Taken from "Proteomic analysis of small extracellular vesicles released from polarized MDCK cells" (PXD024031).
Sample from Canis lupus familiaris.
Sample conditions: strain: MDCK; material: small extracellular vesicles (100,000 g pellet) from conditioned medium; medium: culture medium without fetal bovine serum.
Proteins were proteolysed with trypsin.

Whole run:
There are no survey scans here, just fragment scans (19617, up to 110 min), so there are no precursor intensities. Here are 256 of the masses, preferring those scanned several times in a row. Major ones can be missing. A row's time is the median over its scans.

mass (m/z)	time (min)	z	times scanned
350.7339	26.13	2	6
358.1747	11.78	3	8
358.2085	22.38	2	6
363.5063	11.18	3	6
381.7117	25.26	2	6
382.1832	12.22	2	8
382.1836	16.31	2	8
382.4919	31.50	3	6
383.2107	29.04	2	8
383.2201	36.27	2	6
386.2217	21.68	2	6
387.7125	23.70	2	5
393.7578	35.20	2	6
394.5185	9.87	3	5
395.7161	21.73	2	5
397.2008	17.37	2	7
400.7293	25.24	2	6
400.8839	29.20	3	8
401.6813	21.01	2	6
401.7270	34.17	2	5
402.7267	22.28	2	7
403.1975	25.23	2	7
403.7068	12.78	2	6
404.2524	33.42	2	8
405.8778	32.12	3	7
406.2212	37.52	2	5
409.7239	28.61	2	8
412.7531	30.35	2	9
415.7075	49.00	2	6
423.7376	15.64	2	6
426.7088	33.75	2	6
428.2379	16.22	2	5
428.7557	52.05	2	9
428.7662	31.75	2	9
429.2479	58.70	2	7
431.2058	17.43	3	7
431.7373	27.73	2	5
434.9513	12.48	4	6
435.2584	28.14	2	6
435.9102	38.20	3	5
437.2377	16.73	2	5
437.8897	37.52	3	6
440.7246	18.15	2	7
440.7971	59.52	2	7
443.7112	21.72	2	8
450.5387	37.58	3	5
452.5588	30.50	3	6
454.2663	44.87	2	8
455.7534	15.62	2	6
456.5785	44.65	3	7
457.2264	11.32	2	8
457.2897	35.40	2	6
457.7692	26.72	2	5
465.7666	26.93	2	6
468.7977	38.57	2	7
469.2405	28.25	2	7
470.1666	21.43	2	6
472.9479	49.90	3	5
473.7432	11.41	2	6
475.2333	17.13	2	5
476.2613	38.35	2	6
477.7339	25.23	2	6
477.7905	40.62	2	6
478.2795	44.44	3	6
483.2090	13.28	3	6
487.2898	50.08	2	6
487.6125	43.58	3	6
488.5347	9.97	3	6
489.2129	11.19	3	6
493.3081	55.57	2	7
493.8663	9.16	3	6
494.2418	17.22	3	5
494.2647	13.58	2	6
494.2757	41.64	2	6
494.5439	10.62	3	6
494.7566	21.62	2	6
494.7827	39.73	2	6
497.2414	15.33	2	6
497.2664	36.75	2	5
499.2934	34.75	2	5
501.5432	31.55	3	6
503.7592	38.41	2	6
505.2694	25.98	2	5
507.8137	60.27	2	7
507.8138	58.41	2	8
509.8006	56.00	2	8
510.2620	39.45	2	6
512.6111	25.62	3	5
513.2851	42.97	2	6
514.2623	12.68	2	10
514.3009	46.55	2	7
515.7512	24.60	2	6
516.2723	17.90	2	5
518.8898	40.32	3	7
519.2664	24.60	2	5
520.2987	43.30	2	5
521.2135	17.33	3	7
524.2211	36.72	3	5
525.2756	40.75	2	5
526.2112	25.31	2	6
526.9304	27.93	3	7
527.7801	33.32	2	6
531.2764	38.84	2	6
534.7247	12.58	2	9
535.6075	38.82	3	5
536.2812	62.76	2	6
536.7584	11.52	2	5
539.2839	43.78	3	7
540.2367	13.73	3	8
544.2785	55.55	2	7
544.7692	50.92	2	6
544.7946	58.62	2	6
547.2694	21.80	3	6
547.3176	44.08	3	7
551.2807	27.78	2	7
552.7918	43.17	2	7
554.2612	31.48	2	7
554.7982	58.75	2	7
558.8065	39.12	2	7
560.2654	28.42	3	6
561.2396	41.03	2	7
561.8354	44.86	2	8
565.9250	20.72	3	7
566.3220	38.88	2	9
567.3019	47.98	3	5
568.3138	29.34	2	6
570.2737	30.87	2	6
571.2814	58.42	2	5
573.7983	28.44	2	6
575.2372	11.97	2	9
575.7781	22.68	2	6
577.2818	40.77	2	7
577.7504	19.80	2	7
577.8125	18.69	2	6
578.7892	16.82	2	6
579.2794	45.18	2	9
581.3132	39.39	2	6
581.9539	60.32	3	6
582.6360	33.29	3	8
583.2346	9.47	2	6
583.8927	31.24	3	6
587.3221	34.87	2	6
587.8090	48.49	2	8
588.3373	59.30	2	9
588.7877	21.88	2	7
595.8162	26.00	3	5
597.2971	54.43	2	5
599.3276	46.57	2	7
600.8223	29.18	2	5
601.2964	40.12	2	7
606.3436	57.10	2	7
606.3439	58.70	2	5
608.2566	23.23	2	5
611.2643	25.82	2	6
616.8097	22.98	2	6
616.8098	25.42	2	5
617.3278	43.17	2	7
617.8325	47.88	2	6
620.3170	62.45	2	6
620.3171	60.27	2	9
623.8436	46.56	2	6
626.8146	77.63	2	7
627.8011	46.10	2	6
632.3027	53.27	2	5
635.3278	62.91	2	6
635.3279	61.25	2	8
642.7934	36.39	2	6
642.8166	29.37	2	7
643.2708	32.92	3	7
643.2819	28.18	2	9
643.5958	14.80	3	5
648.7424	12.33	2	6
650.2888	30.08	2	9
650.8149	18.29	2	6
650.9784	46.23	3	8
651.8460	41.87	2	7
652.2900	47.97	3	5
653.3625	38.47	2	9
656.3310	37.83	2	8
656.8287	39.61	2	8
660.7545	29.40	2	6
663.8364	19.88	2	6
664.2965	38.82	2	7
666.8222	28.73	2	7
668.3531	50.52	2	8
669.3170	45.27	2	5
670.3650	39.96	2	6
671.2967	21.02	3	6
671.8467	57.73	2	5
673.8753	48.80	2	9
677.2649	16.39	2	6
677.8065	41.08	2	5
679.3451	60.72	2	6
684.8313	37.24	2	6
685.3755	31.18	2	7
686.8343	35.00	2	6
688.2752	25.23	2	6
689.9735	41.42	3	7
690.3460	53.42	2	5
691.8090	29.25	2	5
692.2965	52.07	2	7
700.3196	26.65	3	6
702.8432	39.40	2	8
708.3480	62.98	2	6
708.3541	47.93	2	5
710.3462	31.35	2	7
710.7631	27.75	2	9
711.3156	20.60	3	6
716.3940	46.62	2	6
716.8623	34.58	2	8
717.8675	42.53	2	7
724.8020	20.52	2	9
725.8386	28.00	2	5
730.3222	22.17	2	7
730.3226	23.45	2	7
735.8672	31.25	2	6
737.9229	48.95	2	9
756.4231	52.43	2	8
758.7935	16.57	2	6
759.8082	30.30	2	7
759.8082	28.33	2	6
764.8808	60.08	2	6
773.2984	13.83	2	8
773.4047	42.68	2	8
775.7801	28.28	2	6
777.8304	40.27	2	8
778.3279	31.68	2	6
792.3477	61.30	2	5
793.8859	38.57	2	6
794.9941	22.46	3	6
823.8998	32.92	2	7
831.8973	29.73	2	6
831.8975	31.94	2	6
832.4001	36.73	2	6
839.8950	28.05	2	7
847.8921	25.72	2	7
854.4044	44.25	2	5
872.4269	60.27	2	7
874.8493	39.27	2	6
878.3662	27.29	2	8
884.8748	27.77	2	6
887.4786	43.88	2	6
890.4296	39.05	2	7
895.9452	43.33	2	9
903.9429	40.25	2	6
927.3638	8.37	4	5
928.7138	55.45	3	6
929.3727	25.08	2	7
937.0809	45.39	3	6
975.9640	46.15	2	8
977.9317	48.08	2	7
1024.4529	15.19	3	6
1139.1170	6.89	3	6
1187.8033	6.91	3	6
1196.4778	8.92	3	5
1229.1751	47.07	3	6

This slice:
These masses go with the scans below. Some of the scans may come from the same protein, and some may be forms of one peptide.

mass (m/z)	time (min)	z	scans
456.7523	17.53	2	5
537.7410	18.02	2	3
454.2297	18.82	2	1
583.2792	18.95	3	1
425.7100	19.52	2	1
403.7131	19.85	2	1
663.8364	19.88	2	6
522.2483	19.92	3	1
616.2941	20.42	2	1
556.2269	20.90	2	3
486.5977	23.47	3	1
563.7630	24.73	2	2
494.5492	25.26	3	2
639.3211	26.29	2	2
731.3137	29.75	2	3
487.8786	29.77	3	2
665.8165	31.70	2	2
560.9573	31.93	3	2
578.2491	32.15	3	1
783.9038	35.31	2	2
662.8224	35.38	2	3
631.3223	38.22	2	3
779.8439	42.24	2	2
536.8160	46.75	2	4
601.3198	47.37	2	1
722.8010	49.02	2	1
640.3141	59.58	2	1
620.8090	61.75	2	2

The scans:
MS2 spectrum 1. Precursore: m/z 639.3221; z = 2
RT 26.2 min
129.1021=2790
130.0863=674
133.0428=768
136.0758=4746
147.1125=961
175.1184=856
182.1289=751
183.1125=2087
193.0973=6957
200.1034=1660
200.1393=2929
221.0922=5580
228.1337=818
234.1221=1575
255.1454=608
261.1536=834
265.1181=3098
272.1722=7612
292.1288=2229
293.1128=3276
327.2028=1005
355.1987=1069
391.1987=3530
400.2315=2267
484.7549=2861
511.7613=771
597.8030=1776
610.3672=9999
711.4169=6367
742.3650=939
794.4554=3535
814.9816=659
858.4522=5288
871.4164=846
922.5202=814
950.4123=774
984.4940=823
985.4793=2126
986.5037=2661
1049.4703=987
Ranked matches:
  GYAQM(ox)TPIQPR [0.99]
Source protein: Laminin subunit alpha-5 (LAMA5, A0A8C0Z4K3)
Ion assignments: immonium Y (136.0758) | y1 (175.1184) | a2 (193.0973) | int. AQ (200.1034) | b2 (221.0922) | y2-NH3 (255.1454) | y2 (272.1722) | b3 (292.1288) | y3 (400.2315) | y8-H2O(2+) (484.7549) | y5 (610.3672) | y6 (711.4169) | y7-CH4SO (794.4554) | y7 (858.4522) | y8 (986.5037)

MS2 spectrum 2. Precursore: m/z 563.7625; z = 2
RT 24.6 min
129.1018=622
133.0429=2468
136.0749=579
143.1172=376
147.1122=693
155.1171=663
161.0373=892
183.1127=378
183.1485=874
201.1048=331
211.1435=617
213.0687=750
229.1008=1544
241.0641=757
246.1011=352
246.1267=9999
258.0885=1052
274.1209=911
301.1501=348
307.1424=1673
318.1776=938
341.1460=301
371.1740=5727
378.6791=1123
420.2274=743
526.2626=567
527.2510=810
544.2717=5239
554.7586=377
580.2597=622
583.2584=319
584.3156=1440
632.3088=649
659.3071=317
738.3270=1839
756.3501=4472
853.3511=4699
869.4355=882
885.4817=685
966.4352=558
Ranked matches:
  C(cam)PLPDPENGK [0.99]
Source protein: Sushi domain-containing protein (A0A8C0NLI2)
Ion assignments: y1-H2O (129.1018) | a1 (133.0429) | y1 (147.1122) | int. PL-CO (183.1485) | int. PL (211.1435) | b2 (258.0885) | y3-NH3 (301.1501) | y3 (318.1776) | int. PEN (341.1460) | b3 (371.1740) | y7(2+) (378.6791) | y5-H2O (526.2626) | y5-NH3 (527.2510) | y5 (544.2717) | precursor-H2O(2+) (554.7586) | b5 (583.2584) | y6 (659.3071) | y7 (756.3501) | y8 (869.4355)

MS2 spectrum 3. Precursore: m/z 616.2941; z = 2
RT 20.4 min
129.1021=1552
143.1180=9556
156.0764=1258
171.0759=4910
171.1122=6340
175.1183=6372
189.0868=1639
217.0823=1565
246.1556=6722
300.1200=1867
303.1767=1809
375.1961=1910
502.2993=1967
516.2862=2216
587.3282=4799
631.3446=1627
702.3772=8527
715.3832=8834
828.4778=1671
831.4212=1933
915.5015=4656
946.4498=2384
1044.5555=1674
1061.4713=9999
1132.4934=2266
Ranked matches:
  VADDEAEAAAAAK [0.99]
Source protein: Solute carrier family 3 member 2 (SLC3A2, A0A8C0MLF6)
Ion assignments: y1-H2O (129.1021) | a2 (143.1180) | b2 (171.1122) | y6 (502.2993) | y7 (631.3446) | y8 (702.3772) | y9 (831.4212) | y10 (946.4498) | y11 (1061.4713) | y12 (1132.4934)
Likely co-fragmented peptide: STESLQANVQR/2 at m/z 616.81, with y1 (175.1183) | b2 (189.0868) | y2 (303.1767) | y4 (516.2862) | y5 (587.3282) | y6 (715.3832) | y8 (915.5015)

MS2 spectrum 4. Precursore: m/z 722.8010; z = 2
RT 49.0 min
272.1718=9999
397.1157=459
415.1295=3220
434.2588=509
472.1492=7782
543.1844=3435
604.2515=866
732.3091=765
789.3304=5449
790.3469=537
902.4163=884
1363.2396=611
Ranked matches:
  C(pyrocam)DVGGALGQGC(cam)DPR [0.70]
  something else [0.30]
Source protein: Laminin subunit alpha-5 (LAMA5, A0A8C0Z4K3), if the peptide is right
Ion assignments: y2 (272.1718) | b4-H2O (397.1157) | b4 (415.1295) | b5 (472.1492) | b6 (543.1844) | y5 (604.2515) | y6 (732.3091) | y7 (789.3304) | y8 (902.4163)

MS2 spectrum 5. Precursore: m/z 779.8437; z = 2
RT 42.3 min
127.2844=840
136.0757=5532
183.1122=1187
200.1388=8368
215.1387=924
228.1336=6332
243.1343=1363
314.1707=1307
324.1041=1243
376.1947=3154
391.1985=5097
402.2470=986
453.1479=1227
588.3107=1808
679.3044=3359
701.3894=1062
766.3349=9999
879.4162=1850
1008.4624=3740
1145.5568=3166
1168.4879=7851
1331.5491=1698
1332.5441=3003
Ranked matches:
  NLYC(cam)EISSTDSNR [0.99]
Source protein: Sushi domain-containing protein (A0A8C0NLI2)
Ion assignments: immonium Y (136.0757) | a2 (200.1388) | int. EI-CO (215.1387) | b2 (228.1336) | int. EI (243.1343) | int. YC(cam) (324.1041) | y3 (376.1947) | b3 (391.1985) | int. YC(cam)E (453.1479) | y6 (679.3044) | y7 (766.3349) | y8 (879.4162) | y9 (1008.4624) | y10 (1168.4879) | y11 (1331.5491)

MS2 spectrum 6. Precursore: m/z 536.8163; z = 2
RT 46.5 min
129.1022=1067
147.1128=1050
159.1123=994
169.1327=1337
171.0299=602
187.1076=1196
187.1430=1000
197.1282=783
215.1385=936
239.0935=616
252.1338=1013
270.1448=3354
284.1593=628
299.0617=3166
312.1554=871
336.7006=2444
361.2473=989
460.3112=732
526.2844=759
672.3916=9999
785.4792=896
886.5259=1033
Ranked matches:
  VSTLPDVTLK [0.99]
Source protein: Cathepsin D (CTSD, Q4LAL9)
Ion assignments: y1-H2O (129.1022) | y1 (147.1128) | a2 (159.1123) | b2 (187.1076) | int. TL-CO (187.1430) | int. TL-H2O (197.1282) | int. TL (215.1385) | b3-H2O (270.1448) | int. PDV (312.1554) | y6(2+) (336.7006) | y3 (361.2473) | y4 (460.3112) | int. PDVTL (526.2844) | y6 (672.3916) | y7 (785.4792) | y8 (886.5259)

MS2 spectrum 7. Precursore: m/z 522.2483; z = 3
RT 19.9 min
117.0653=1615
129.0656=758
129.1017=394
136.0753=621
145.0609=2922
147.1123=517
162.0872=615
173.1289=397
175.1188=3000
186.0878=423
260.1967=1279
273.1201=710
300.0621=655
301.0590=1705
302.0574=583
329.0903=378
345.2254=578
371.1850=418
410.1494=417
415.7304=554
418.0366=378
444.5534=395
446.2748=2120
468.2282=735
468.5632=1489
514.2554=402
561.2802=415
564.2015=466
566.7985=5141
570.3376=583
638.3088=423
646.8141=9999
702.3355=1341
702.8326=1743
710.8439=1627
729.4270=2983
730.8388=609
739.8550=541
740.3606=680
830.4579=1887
Ranked matches:
  SGQC(cam)SC(cam)RPSVTGLR [0.99]
Source protein: Laminin subunit alpha-5 (LAMA5, A0A8C0Z4K3)
Ion assignments: a2 (117.0653) | b2 (145.0609) | y1 (175.1188) | int. GQ (186.0878) | b3 (273.1201) | y3 (345.2254) | b7-NH3(2+) (410.1494) | y4 (446.2748) | int. C(cam)SC(cam)R (564.2015) | y10(2+) (566.7985) | y11(2+) (646.8141) | y12-NH3(2+) (702.3355) | y12-NH3(2+) M+1 (702.8326) | y12(2+) (710.8439) | y7 (729.4270) | y13-NH3(2+) (730.8388)

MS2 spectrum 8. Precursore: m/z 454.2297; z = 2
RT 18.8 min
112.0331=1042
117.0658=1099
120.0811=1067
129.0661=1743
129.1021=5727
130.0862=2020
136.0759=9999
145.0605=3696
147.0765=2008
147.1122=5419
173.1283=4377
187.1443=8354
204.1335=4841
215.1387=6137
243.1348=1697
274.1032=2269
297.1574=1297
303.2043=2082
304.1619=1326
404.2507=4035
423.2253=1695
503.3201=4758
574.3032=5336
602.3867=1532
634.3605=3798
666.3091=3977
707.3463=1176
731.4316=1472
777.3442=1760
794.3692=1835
Ranked matches:
  SGEMVTVGK [0.99]
Source protein: Transient receptor potential cation channel subfamily V member 4 (TRPV4, A0A8C0NYZ7)
Ion assignments: a2 (117.0658) | y1-H2O (129.1021) | y1-NH3 (130.0862) | b2 (145.0605) | y1 (147.1122) | y2 (204.1335) | b3 (274.1032) | y3 (303.2043) | y4 (404.2507) | y5 (503.3201) | y6 (634.3605)

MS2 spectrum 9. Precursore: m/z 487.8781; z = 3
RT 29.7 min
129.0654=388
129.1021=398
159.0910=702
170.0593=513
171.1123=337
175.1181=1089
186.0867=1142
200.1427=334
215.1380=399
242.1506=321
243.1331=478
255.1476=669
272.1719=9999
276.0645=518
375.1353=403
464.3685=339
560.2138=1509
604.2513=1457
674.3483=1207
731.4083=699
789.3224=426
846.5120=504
Ranked matches:
  C(cam)DVGGALGQGC(cam)DPR [0.99]
Source protein: Laminin subunit alpha-5 (LAMA5, A0A8C0Z4K3)
Ion assignments: int. GA (129.0654) | int. LG (171.1123) | y1 (175.1181) | int. GQ (186.0867) | int. GAL (242.1506) | y2-NH3 (255.1476) | y2 (272.1719) | b2 (276.0645) | b3 (375.1353) | b6 (560.2138) | y5 (604.2513) | y7 (789.3224)

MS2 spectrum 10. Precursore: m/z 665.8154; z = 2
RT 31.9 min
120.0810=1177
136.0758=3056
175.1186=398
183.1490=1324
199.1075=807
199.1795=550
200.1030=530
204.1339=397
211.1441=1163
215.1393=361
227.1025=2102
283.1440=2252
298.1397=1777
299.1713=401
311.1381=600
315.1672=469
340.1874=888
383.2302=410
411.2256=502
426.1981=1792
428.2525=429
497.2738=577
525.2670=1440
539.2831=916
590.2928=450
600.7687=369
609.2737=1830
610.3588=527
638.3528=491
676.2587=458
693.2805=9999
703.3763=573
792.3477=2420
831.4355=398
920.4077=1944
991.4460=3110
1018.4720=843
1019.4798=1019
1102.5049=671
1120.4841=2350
Ranked matches:
  LPEAQVPC(cam)TC(cam)R [0.99]
Source protein: Laminin subunit alpha-5 (LAMA5, A0A8C0Z4K3)
Ion assignments: y1 (175.1186) | a2 (183.1490) | int. PE-CO (199.1075) | int. AQ (200.1030) | b2 (211.1441) | int. PE (227.1025) | int. PEA (298.1397) | int. AQV (299.1713) | b3 (340.1874) | a4 (383.2302) | b4 (411.2256) | int. PEAQ (426.1981) | int. PEAQV (525.2670) | b5 (539.2831) | y10(2+) (609.2737) | a6 (610.3588) | b6 (638.3528) | y5-NH3 (676.2587) | y5 (693.2805) | y6 (792.3477) | y7 (920.4077) | y8 (991.4460) | y9 (1120.4841)

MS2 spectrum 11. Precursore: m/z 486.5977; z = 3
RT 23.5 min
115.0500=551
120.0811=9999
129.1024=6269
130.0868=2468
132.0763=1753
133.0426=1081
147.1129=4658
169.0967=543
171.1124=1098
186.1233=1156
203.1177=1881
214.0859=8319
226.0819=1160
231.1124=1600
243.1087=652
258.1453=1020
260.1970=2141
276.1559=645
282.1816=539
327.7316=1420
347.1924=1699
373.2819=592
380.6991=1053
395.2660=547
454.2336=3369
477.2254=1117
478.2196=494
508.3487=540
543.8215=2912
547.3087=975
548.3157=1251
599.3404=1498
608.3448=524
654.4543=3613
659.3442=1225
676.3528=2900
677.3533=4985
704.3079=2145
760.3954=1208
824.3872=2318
Ranked matches:
  NQESC(cam)GKPAIILK [0.99]
Source protein: C-C motif chemokine 17 (CX3CL1, A0A8C0YVN8)
Ion assignments: y1-H2O (129.1024) | y1-NH3 (130.0868) | immonium C(cam) (133.0426) | y1 (147.1129) | b2-NH3 (226.0819) | b2 (243.1087) | y2 (260.1970) | int. PAI (282.1816) | y6(2+) (327.7316) | y3 (373.2819) | int. PAII (395.2660) | int. PAIIL (508.3487) | y10(2+) (543.8215) | y11-H2O(2+) (599.3404) | y11(2+) (608.3448) | y6 (654.4543)

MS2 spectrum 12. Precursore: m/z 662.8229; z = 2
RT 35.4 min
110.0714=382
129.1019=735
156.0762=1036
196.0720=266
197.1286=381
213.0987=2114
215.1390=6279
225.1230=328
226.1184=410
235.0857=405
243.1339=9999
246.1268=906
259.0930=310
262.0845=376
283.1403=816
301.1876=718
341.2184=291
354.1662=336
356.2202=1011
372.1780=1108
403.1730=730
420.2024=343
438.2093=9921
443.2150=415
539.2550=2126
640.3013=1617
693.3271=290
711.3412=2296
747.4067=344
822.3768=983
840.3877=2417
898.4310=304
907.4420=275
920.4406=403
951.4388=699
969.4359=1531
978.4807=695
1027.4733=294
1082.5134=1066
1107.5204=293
Ranked matches:
  LELEEATTPQGH [0.99]
Source protein: Laminin subunit alpha-5 (LAMA5, A0A8C0Z4K3)
Ion assignments: immonium H (110.0714) | y1 (156.0762) | y2 (213.0987) | a2 (215.1390) | b2-H2O (225.1230) | int. PQ (226.1184) | b2 (243.1339) | int. EE (259.0930) | int. PQG (283.1403) | int. ELE-H2O (354.1662) | b3 (356.2202) | int. ELE (372.1780) | y4-H2O (420.2024) | y4 (438.2093) | int. LEEA (443.2150) | y5 (539.2550) | y6 (640.3013) | y7-H2O (693.3271) | y7 (711.3412) | y8-H2O (822.3768) | y8 (840.3877) | y9 (969.4359) | y10 (1082.5134)

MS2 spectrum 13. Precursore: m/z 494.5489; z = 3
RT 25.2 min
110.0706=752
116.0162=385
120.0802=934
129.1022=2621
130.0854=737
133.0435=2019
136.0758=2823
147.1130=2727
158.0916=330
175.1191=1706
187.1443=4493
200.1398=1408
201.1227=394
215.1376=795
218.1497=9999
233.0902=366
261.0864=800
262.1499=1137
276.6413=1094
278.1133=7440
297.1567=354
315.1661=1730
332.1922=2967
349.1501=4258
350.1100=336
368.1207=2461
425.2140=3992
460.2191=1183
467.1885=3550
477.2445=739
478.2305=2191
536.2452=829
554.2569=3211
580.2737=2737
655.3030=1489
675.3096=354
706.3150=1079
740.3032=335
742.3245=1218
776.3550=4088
Ranked matches:
  DDHVIC(cam)STEYSR [0.99]
Source protein: Laminin subunit alpha-5 (LAMA5, A0A8C0Z4K3)
Ion assignments: immonium H (110.0706) | immonium C(cam) (133.0435) | immonium Y (136.0758) | y1-NH3 (158.0916) | y1 (175.1191) | y2 (262.1499) | b3-H2O (350.1100) | b3 (368.1207) | y3 (425.2140) | int. VIC(cam)S (460.2191) | b4 (467.1885) | y4-H2O (536.2452) | y4 (554.2569) | b5 (580.2737) | y5 (655.3030) | b6 (740.3032)

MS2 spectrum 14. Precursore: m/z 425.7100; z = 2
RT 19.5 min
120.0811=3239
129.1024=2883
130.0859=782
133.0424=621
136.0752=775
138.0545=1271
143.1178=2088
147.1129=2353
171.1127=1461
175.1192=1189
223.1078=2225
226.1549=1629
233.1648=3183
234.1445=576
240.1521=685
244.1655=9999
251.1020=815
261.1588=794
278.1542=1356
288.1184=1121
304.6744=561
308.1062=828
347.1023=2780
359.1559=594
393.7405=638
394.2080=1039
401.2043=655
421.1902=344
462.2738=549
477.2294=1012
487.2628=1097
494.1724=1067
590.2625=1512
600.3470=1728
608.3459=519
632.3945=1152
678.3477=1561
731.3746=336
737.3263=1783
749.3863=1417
Ranked matches:
  IFC(cam)ADPK [0.98]
Source protein: C-C motif chemokine 17 (CX3CL1, A0A8C0YVN8)
Ion assignments: immonium F (120.0811) | y1-H2O (129.1024) | y1-NH3 (130.0859) | immonium C(cam) (133.0424) | y1 (147.1129) | y2-H2O (226.1549) | a2 (233.1648) | y2 (244.1655) | b2 (261.1588) | int. C(cam)AD (347.1023) | b3 (421.1902) | int. FC(cam)AD (494.1724) | y5 (590.2625) | y6 (737.3263)

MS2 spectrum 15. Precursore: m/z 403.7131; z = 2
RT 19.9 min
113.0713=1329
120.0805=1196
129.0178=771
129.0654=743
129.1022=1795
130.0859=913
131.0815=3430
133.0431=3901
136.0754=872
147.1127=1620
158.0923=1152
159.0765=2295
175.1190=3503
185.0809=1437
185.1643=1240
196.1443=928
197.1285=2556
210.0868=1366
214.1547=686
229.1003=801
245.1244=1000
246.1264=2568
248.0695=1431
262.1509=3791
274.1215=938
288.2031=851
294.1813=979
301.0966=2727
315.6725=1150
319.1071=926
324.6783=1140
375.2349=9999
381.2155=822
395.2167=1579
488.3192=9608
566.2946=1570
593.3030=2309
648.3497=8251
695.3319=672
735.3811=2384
Ranked matches:
  ASC(cam)LLSR [0.99]
Source protein: Laminin subunit alpha-5 (LAMA5, A0A8C0Z4K3)
Ion assignments: a2 (131.0815) | immonium C(cam) (133.0431) | y1-NH3 (158.0923) | b2 (159.0765) | y1 (175.1190) | y2-NH3 (245.1244) | int. C(cam)L-CO (246.1264) | int. SC(cam) (248.0695) | y2 (262.1509) | int. C(cam)L (274.1215) | b3-H2O (301.0966) | y5-H2O(2+) (315.6725) | b3 (319.1071) | y5(2+) (324.6783) | y3 (375.2349) | y4 (488.3192) | y5 (648.3497) | y6 (735.3811)

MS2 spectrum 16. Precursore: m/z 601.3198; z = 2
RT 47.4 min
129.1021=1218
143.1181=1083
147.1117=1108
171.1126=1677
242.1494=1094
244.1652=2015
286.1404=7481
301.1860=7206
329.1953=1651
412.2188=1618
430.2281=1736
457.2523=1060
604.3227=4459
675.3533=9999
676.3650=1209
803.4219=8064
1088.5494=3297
Ranked matches:
  IGDLQAFQGPR [0.99]
Source protein: Solute carrier family 3 member 2 (SLC3A2, A0A8C0MLF6)
Ion assignments: a2 (143.1181) | b2 (171.1126) | int. LQ (242.1494) | b3 (286.1404) | y3 (329.1953) | y4 (457.2523) | y5 (604.3227) | y6 (675.3533) | y7 (803.4219) | y10 (1088.5494)

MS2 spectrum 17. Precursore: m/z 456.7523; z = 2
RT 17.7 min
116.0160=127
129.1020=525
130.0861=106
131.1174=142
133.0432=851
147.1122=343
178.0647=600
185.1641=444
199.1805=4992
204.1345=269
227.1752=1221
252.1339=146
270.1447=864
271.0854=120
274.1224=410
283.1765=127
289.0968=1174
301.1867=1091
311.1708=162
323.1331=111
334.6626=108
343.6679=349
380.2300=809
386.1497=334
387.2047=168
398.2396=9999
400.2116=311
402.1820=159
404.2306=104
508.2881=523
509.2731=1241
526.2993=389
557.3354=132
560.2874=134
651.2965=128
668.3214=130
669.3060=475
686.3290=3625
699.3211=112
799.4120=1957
Ranked matches:
  ILC(cam)QPPGK [0.99]
Source protein: Sushi domain-containing protein (A0A8C0NLI2)
Ion assignments: y1-H2O (129.1020) | y1-NH3 (130.0861) | immonium C(cam) (133.0432) | y1 (147.1122) | a2 (199.1805) | y2 (204.1345) | b2 (227.1752) | int. PPG (252.1339) | int. LC(cam) (274.1224) | y3-H2O (283.1765) | int. C(cam)Q (289.0968) | y3 (301.1867) | y6(2+) (343.6679) | y4-H2O (380.2300) | int. C(cam)QP (386.1497) | b3 (387.2047) | y4 (398.2396) | y7(2+) (400.2116) | int. LC(cam)Q (402.1820) | y5-NH3 (509.2731) | y5 (526.2993) | y6-NH3 (669.3060) | y6 (686.3290) | y7 (799.4120)

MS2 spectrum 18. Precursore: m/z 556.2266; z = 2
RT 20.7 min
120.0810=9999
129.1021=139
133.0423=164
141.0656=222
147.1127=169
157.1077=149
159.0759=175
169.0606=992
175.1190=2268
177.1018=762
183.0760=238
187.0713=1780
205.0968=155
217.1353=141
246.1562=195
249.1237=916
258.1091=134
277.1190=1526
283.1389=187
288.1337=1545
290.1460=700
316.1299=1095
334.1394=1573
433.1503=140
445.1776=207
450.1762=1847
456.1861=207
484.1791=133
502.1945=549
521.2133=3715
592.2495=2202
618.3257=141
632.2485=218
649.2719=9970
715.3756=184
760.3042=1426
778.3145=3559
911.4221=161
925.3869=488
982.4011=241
Ranked matches:
  EGFEGAAC(cam)DR [0.99]
Source protein: Laminin subunit alpha-5 (LAMA5, A0A8C0Z4K3)
Ion assignments: immonium F (120.0810) | immonium C(cam) (133.0423) | y1-H2O (157.1077) | a2 (159.0759) | b2-H2O (169.0606) | y1 (175.1190) | int. GF-CO (177.1018) | b2 (187.0713) | int. GF (205.0968) | int. FE-CO (249.1237) | int. EGA (258.1091) | int. FE (277.1190) | y2 (290.1460) | b3-H2O (316.1299) | b3 (334.1394) | y3-NH3 (433.1503) | y3 (450.1762) | b5-H2O (502.1945) | y4 (521.2133) | y5 (592.2495) | y6-NH3 (632.2485) | y6 (649.2719) | y7-H2O (760.3042) | y7 (778.3145) | y8 (925.3869) | y9 (982.4011)

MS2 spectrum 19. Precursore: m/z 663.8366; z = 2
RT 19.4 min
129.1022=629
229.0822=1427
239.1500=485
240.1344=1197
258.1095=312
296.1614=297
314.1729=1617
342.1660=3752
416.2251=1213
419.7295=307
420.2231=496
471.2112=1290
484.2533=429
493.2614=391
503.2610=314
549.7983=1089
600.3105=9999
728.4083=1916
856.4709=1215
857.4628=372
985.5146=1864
Ranked matches:
  (ac)-GEIEQKPSPGSR [0.99]
Source protein: FERM, ARHGEF and pleckstrin domain-containing protein 1 (FARP1, A0A8I3P0R0)
Ion assignments: b2 (229.0822) | int. EQ (258.1095) | a3 (314.1729) | b3 (342.1660) | y4 (416.2251) | y8-H2O(2+) (419.7295) | y8-NH3(2+) (420.2231) | b4 (471.2112) | y9-H2O(2+) (484.2533) | y9(2+) (493.2614) | y5 (503.2610) | y10(2+) (549.7983) | y6 (600.3105) | y7 (728.4083) | y8 (856.4709) | y9 (985.5146)

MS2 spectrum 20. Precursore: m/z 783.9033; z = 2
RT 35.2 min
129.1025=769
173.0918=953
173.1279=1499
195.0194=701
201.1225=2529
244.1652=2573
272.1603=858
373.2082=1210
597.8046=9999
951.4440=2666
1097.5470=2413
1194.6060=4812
Ranked matches:
  SLATPPTEPNSEVPK [0.90]
Source protein: FERM, ARHGEF and pleckstrin domain-containing protein 1 (FARP1, A0A8I3P0R0)
Ion assignments: y1-H2O (129.1025) | int. AT (173.0918) | a2 (173.1279) | b2 (201.1225) | y2 (244.1652) | b3 (272.1603) | b4 (373.2082) | y11(2+) (597.8046) | y10 (1097.5470) | y11 (1194.6060)

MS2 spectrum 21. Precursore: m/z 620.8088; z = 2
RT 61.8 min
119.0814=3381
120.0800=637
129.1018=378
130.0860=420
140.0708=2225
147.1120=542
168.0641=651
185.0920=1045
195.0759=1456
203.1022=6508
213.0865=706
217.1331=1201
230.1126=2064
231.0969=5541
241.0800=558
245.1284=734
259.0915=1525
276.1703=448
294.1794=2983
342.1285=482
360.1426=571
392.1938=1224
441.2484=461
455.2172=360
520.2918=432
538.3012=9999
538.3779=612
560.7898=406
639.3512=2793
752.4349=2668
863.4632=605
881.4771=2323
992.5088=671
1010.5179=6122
Ranked matches: unidentified

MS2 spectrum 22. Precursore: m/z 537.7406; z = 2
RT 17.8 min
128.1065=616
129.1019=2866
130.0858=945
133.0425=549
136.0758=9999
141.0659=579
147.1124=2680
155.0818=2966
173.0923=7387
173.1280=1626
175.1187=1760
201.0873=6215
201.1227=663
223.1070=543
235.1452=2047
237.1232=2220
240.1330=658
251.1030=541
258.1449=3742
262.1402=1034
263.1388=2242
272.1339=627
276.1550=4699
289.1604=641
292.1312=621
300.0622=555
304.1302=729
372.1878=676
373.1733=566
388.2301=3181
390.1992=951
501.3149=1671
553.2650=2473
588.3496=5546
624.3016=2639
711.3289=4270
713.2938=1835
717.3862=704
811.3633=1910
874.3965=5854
Ranked matches:
  AEYSAYQDK [0.99]
Source protein: Sushi domain-containing protein (A0A8C0NLI2)
Ion assignments: y1-H2O (129.1019) | y1-NH3 (130.0858) | immonium Y (136.0758) | y1 (147.1124) | a2 (173.0923) | b2 (201.0873) | int. YS-CO (223.1070) | int. YS (251.1030) | y2 (262.1402) | int. YQ (292.1312) | y3-H2O (372.1878) | y3-NH3 (373.1733) | y3 (390.1992) | y4 (553.2650) | y5 (624.3016) | y6 (711.3289) | y7 (874.3965)

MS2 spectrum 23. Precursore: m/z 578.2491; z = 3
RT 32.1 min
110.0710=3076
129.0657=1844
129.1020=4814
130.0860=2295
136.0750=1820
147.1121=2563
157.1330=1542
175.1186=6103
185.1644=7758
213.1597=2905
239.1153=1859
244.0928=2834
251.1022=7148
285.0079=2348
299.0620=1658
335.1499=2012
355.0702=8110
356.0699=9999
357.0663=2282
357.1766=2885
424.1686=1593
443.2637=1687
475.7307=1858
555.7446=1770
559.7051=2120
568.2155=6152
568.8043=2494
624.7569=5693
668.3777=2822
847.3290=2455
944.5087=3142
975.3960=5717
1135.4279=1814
Ranked matches:
  GALDQLC(cam)GAGGTC(cam)HC(cam)R [0.99]
Source protein: Laminin subunit alpha-5 (LAMA5, A0A8C0Z4K3)
Ion assignments: immonium H (110.0710) | b2 (129.0657) | y1 (175.1186) | y2 (335.1499) | b4 (357.1766) | y7(2+) (424.1686) | y10-NH3(2+) (559.7051) | y10(2+) (568.2155) | y11(2+) (624.7569) | y7 (847.3290) | y9 (975.3960) | y10 (1135.4279)

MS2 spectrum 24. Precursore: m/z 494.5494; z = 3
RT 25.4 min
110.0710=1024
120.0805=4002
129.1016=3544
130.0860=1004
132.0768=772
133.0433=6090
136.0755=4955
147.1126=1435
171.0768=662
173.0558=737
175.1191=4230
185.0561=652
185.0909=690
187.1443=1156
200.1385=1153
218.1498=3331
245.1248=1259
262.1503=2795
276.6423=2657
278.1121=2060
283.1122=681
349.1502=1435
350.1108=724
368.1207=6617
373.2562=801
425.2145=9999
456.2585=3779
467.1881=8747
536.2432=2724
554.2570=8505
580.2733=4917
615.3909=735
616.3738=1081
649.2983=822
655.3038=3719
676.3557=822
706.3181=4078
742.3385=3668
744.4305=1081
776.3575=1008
Same precursor as scan 13 and at about the same time. The peaks in common include that scan's b3, b4, b5, y1, y2, y3, y4 and y5.
Ranked matches:
  DDHVIC(cam)STEYSR [0.99]
Source protein: Laminin subunit alpha-5 (LAMA5, A0A8C0Z4K3)
Ion assignments: immonium H (110.0710) | immonium C(cam) (133.0433) | immonium Y (136.0755) | y1 (175.1191) | y2-NH3 (245.1248) | y2 (262.1503) | b3-H2O (350.1108) | b3 (368.1207) | y3 (425.2145) | b4 (467.1881) | y4-H2O (536.2432) | y4 (554.2570) | b5 (580.2733) | y5 (655.3038) | y6 (742.3385)

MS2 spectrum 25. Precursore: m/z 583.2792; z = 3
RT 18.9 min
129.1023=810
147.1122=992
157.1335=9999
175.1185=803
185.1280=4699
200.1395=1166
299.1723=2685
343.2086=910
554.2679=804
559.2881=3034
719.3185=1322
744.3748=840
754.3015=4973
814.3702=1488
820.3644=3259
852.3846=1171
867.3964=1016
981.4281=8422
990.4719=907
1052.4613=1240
Ranked matches:
  C(cam)RPNTQGLTC(cam)SEPAR isolated at M+1 [0.90]
Source protein: Laminin subunit alpha-5 (LAMA5, A0A8C0Z4K3)
Ion assignments: y1 (175.1185) | int. QGL (299.1723) | y3 (343.2086) | y5 (559.2881) | y6 (719.3185) | b7 (814.3702) | y7 (820.3644) | y9 (990.4719)

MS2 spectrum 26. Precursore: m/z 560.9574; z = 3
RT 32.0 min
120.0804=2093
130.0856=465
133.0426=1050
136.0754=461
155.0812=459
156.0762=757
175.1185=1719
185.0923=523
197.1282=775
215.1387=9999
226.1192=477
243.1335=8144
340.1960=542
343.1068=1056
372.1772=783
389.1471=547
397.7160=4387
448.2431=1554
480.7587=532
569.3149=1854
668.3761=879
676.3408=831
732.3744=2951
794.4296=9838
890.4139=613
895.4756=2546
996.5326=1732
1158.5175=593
Relative to scan 12, the neutral mass is about 356.22 Da heavier. Recurring here: that scan's b2. Shifted by that mass: that scan's y2 to 569.3149 (y5 here), y4 to 794.4296 (y7 here), y5 to 895.4756 (y8 here), y6 to 996.5326 (y9 here).
Ranked matches:
  LELEEATTPQGHTVR [0.90]
Source protein: Laminin subunit alpha-5 (LAMA5, A0A8C0Z4K3)
Ion assignments: y1 (175.1185) | a2 (215.1387) | int. PQ (226.1192) | b2 (243.1335) | int. ELE (372.1772) | y7(2+) (397.7160) | y8(2+) (448.2431) | y5 (569.3149) | y7 (794.4296) | y8 (895.4756) | y9 (996.5326)

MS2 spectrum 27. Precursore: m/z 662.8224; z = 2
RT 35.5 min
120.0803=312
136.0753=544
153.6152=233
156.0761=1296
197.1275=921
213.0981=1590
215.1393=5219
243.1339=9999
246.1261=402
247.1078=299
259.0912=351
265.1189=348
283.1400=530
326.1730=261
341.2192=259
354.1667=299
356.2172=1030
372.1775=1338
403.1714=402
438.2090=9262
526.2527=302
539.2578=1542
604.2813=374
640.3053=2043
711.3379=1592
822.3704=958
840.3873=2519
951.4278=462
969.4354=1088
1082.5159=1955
The same precursor as scan 12 and at about the same time. Shared peaks include that scan's y2, y4, y5, y6, y7, y8, y9 and y10.
Ranked matches:
  LELEEATTPQGH [0.99]
Source protein: Laminin subunit alpha-5 (LAMA5, A0A8C0Z4K3)
Ion assignments: y1 (156.0761) | y2 (213.0981) | a2 (215.1393) | b2 (243.1339) | int. EE (259.0912) | int. PQG (283.1400) | int. ELE-H2O (354.1667) | b3 (356.2172) | int. ELE (372.1775) | y4 (438.2090) | y5 (539.2578) | y6 (640.3053) | y7 (711.3379) | y8-H2O (822.3704) | y8 (840.3873) | y9-H2O (951.4278) | y9 (969.4354) | y10 (1082.5159)

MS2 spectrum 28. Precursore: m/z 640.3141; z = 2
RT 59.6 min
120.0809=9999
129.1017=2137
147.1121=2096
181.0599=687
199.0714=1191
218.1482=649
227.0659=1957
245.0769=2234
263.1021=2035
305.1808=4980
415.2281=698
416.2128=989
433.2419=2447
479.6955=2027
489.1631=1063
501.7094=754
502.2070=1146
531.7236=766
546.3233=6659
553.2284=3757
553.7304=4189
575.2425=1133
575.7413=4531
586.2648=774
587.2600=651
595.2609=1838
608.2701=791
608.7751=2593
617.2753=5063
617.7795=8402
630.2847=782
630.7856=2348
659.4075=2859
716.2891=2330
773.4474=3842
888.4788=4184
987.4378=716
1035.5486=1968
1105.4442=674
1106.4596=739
Ranked matches:
  EDFDNLLQSAK [0.99]
Source protein: Solute carrier family 3 member 2 (SLC3A2, A0A8C0MLF6)
Ion assignments: immonium F (120.0809) | y1-H2O (129.1017) | y1 (147.1121) | y2 (218.1482) | b2-H2O (227.0659) | b2 (245.0769) | int. DF (263.1021) | y3 (305.1808) | y4-H2O (415.2281) | y4-NH3 (416.2128) | y4 (433.2419) | b4-H2O (489.1631) | y5 (546.3233) | y6 (659.4075) | b6-H2O (716.2891) | y7 (773.4474) | y8 (888.4788) | y9 (1035.5486)

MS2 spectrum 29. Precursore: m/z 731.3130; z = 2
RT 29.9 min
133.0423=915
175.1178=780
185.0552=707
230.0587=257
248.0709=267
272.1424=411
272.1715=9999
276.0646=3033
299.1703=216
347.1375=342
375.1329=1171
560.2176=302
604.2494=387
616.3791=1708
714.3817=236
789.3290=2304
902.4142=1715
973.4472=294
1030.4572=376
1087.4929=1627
Same neutral mass as scan 9, at another charge and at about the same time. Recurring here: that scan's b2, b3, b6, y1, y2, y5 and y7.
Ranked matches:
  C(cam)DVGGALGQGC(cam)DPR [0.99]
Source protein: Laminin subunit alpha-5 (LAMA5, A0A8C0Z4K3)
Ion assignments: a1 (133.0423) | y1 (175.1178) | a2 (248.0709) | y2 (272.1715) | b2 (276.0646) | int. LGQ (299.1703) | a3 (347.1375) | b3 (375.1329) | b6 (560.2176) | y5 (604.2494) | y7 (789.3290) | y8 (902.4142) | y9 (973.4472) | y11 (1087.4929)

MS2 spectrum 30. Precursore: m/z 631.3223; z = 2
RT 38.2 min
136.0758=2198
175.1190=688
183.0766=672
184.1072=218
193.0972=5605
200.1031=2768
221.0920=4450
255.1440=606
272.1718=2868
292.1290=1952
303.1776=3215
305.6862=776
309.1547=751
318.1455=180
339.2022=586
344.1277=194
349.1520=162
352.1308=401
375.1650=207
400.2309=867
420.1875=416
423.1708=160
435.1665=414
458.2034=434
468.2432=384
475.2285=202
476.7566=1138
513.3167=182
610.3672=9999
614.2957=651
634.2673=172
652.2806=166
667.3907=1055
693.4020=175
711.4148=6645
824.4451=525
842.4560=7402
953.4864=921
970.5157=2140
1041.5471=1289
Relative to scan 1, this peptide measures about 16.00 Da lighter. Recurring here: scan 1's b2, b3, y1, y2, y3, y5 and y6. Moved by the same mass: that scan's y7 to 842.4560, y8 to 970.5157.
Ranked matches:
  GYAQMTPIQPR [0.99]
Source protein: Laminin subunit alpha-5 (LAMA5, A0A8C0Z4K3)
Ion assignments: immonium Y (136.0758) | y1 (175.1190) | a2 (193.0972) | int. AQ (200.1031) | b2 (221.0920) | y2-NH3 (255.1440) | y2 (272.1718) | b3 (292.1290) | y5(2+) (305.6862) | int. PIQ (339.2022) | y3 (400.2309) | b4 (420.1875) | int. QMTP (458.2034) | y8-H2O(2+) (476.7566) | y4 (513.3167) | y5 (610.3672) | b6-H2O (634.2673) | b6 (652.2806) | y6-H2O (693.4020) | y6 (711.4148) | y7-H2O (824.4451) | y7 (842.4560) | y8-NH3 (953.4864) | y8 (970.5157) | y9 (1041.5471)

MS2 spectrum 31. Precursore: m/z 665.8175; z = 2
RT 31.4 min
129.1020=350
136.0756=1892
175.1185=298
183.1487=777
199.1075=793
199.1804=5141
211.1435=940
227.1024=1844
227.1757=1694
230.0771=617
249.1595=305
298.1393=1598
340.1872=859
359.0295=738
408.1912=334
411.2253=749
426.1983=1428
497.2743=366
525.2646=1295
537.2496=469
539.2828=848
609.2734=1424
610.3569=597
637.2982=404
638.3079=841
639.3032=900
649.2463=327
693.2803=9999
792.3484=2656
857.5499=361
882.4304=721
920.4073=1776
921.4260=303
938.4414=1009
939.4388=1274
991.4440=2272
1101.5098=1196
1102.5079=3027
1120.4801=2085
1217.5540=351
The same precursor as scan 10. Recurring here: scan 10's b5, y1, y5, y6, y7, y8, y9 and y10(2+).
Ranked matches:
  LPEAQVPC(cam)TC(cam)R [0.99]
Source protein: Laminin subunit alpha-5 (LAMA5, A0A8C0Z4K3)
Ion assignments: y1 (175.1185) | a2 (183.1487) | int. PE-CO (199.1075) | b2 (211.1435) | int. PE (227.1024) | int. PEA (298.1393) | b3 (340.1872) | b4 (411.2253) | int. PEAQ (426.1983) | int. PEAQV (525.2646) | b5 (539.2828) | y10(2+) (609.2734) | y5 (693.2803) | y6 (792.3484) | y7 (920.4073) | y8 (991.4440) | y9 (1120.4801)

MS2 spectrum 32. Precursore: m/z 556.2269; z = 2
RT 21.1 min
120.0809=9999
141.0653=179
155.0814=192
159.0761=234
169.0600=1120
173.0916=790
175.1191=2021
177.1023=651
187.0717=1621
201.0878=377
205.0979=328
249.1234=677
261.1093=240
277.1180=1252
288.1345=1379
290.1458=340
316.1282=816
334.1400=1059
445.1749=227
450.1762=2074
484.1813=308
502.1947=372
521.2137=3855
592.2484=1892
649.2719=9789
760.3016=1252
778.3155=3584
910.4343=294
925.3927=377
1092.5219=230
The same precursor as scan 18 and at about the same time. The peaks in common include that scan's b3, y1, y2, y3, y4, y5, y6 and y7.
Ranked matches:
  EGFEGAAC(cam)DR [0.99]
Source protein: Laminin subunit alpha-5 (LAMA5, A0A8C0Z4K3)
Ion assignments: immonium F (120.0809) | a2 (159.0761) | b2-H2O (169.0600) | y1 (175.1191) | int. GF-CO (177.1023) | b2 (187.0717) | int. GF (205.0979) | int. FE-CO (249.1234) | int. FE (277.1180) | y2 (290.1458) | b3-H2O (316.1282) | b3 (334.1400) | b4-H2O (445.1749) | y3 (450.1762) | b5-H2O (502.1947) | y4 (521.2137) | y5 (592.2484) | y6 (649.2719) | y7-H2O (760.3016) | y7 (778.3155)

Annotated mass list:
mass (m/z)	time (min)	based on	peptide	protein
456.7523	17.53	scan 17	ILC(cam)QPPGK	Sushi domain-containing protein (A0A8C0NLI2)
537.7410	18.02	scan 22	AEYSAYQDK	Sushi domain-containing protein (A0A8C0NLI2)
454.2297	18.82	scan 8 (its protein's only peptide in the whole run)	SGEMVTVGK	TRPV4 (rests on one peptide)
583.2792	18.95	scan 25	C(cam)RPNTQGLTC(cam)SEPAR isolated at M+1	LAMA5
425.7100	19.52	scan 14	IFC(cam)ADPK	CX3CL1
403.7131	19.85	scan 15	ASC(cam)LLSR	LAMA5
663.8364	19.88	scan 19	(ac)-GEIEQKPSPGSR	FARP1
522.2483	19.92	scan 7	SGQC(cam)SC(cam)RPSVTGLR	LAMA5
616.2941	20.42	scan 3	VADDEAEAAAAAK	SLC3A2
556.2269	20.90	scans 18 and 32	EGFEGAAC(cam)DR	LAMA5
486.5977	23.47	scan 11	NQESC(cam)GKPAIILK	CX3CL1
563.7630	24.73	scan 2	C(cam)PLPDPENGK	Sushi domain-containing protein (A0A8C0NLI2)
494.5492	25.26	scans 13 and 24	DDHVIC(cam)STEYSR	LAMA5
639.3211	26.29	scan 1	GYAQM(ox)TPIQPR	LAMA5
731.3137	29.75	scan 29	C(cam)DVGGALGQGC(cam)DPR	LAMA5
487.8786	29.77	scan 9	C(cam)DVGGALGQGC(cam)DPR	LAMA5
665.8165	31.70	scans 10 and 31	LPEAQVPC(cam)TC(cam)R	LAMA5
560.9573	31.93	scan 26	LELEEATTPQGHTVR	LAMA5
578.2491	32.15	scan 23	GALDQLC(cam)GAGGTC(cam)HC(cam)R	LAMA5
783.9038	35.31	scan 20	SLATPPTEPNSEVPK	FARP1
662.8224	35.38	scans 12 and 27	LELEEATTPQGH	LAMA5
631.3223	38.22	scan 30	GYAQMTPIQPR	LAMA5
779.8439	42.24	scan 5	NLYC(cam)EISSTDSNR	Sushi domain-containing protein (A0A8C0NLI2)
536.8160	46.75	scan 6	VSTLPDVTLK	CTSD
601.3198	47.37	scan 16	IGDLQAFQGPR	SLC3A2
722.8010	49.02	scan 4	C(pyrocam)DVGGALGQGC(cam)DPR (uncertain)	LAMA5, if the peptide is right
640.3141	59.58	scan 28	EDFDNLLQSAK	SLC3A2
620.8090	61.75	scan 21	unassigned	-

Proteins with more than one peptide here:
- Scans 1, 7, 9, 10, 12, 13, 15, 18, 23, 24, 25, 26, 27, 29, 30, 31 and 32: 11 peptides of Laminin subunit alpha-5 (LAMA5, A0A8C0Z4K3). These scans cover residues 44-55, 399-408, 473-488, 528-541, 572-582, 666-679, 685-699, 711-725, 740-750 and 1053-1059 of its 3608 residues. Scan 4 may belong here too.
- Scans 2, 5, 17 and 22: 4 peptides of Sushi domain-containing protein (A0A8C0NLI2). These scans cover residues 431-443, 456-463, 524-533 and 666-674 of its 680 residues.
- Scans 3, 16 and 28: 3 peptides of Solute carrier family 3 member 2 (SLC3A2, A0A8C0MLF6). These scans cover residues 50-62, 129-139 and 190-200 of its 533 residues.
- Scans 11 and 14: 2 peptides of C-C motif chemokine 17 (CX3CL1, A0A8C0YVN8). These scans cover residues 54-66 and 72-78 of its 437 residues.
- Scans 19 and 20: 2 peptides of FERM, ARHGEF and pleckstrin domain-containing protein 1 (FARP1, A0A8I3P0R0). These scans cover residues 2-13 and 373-387 of its 1041 residues.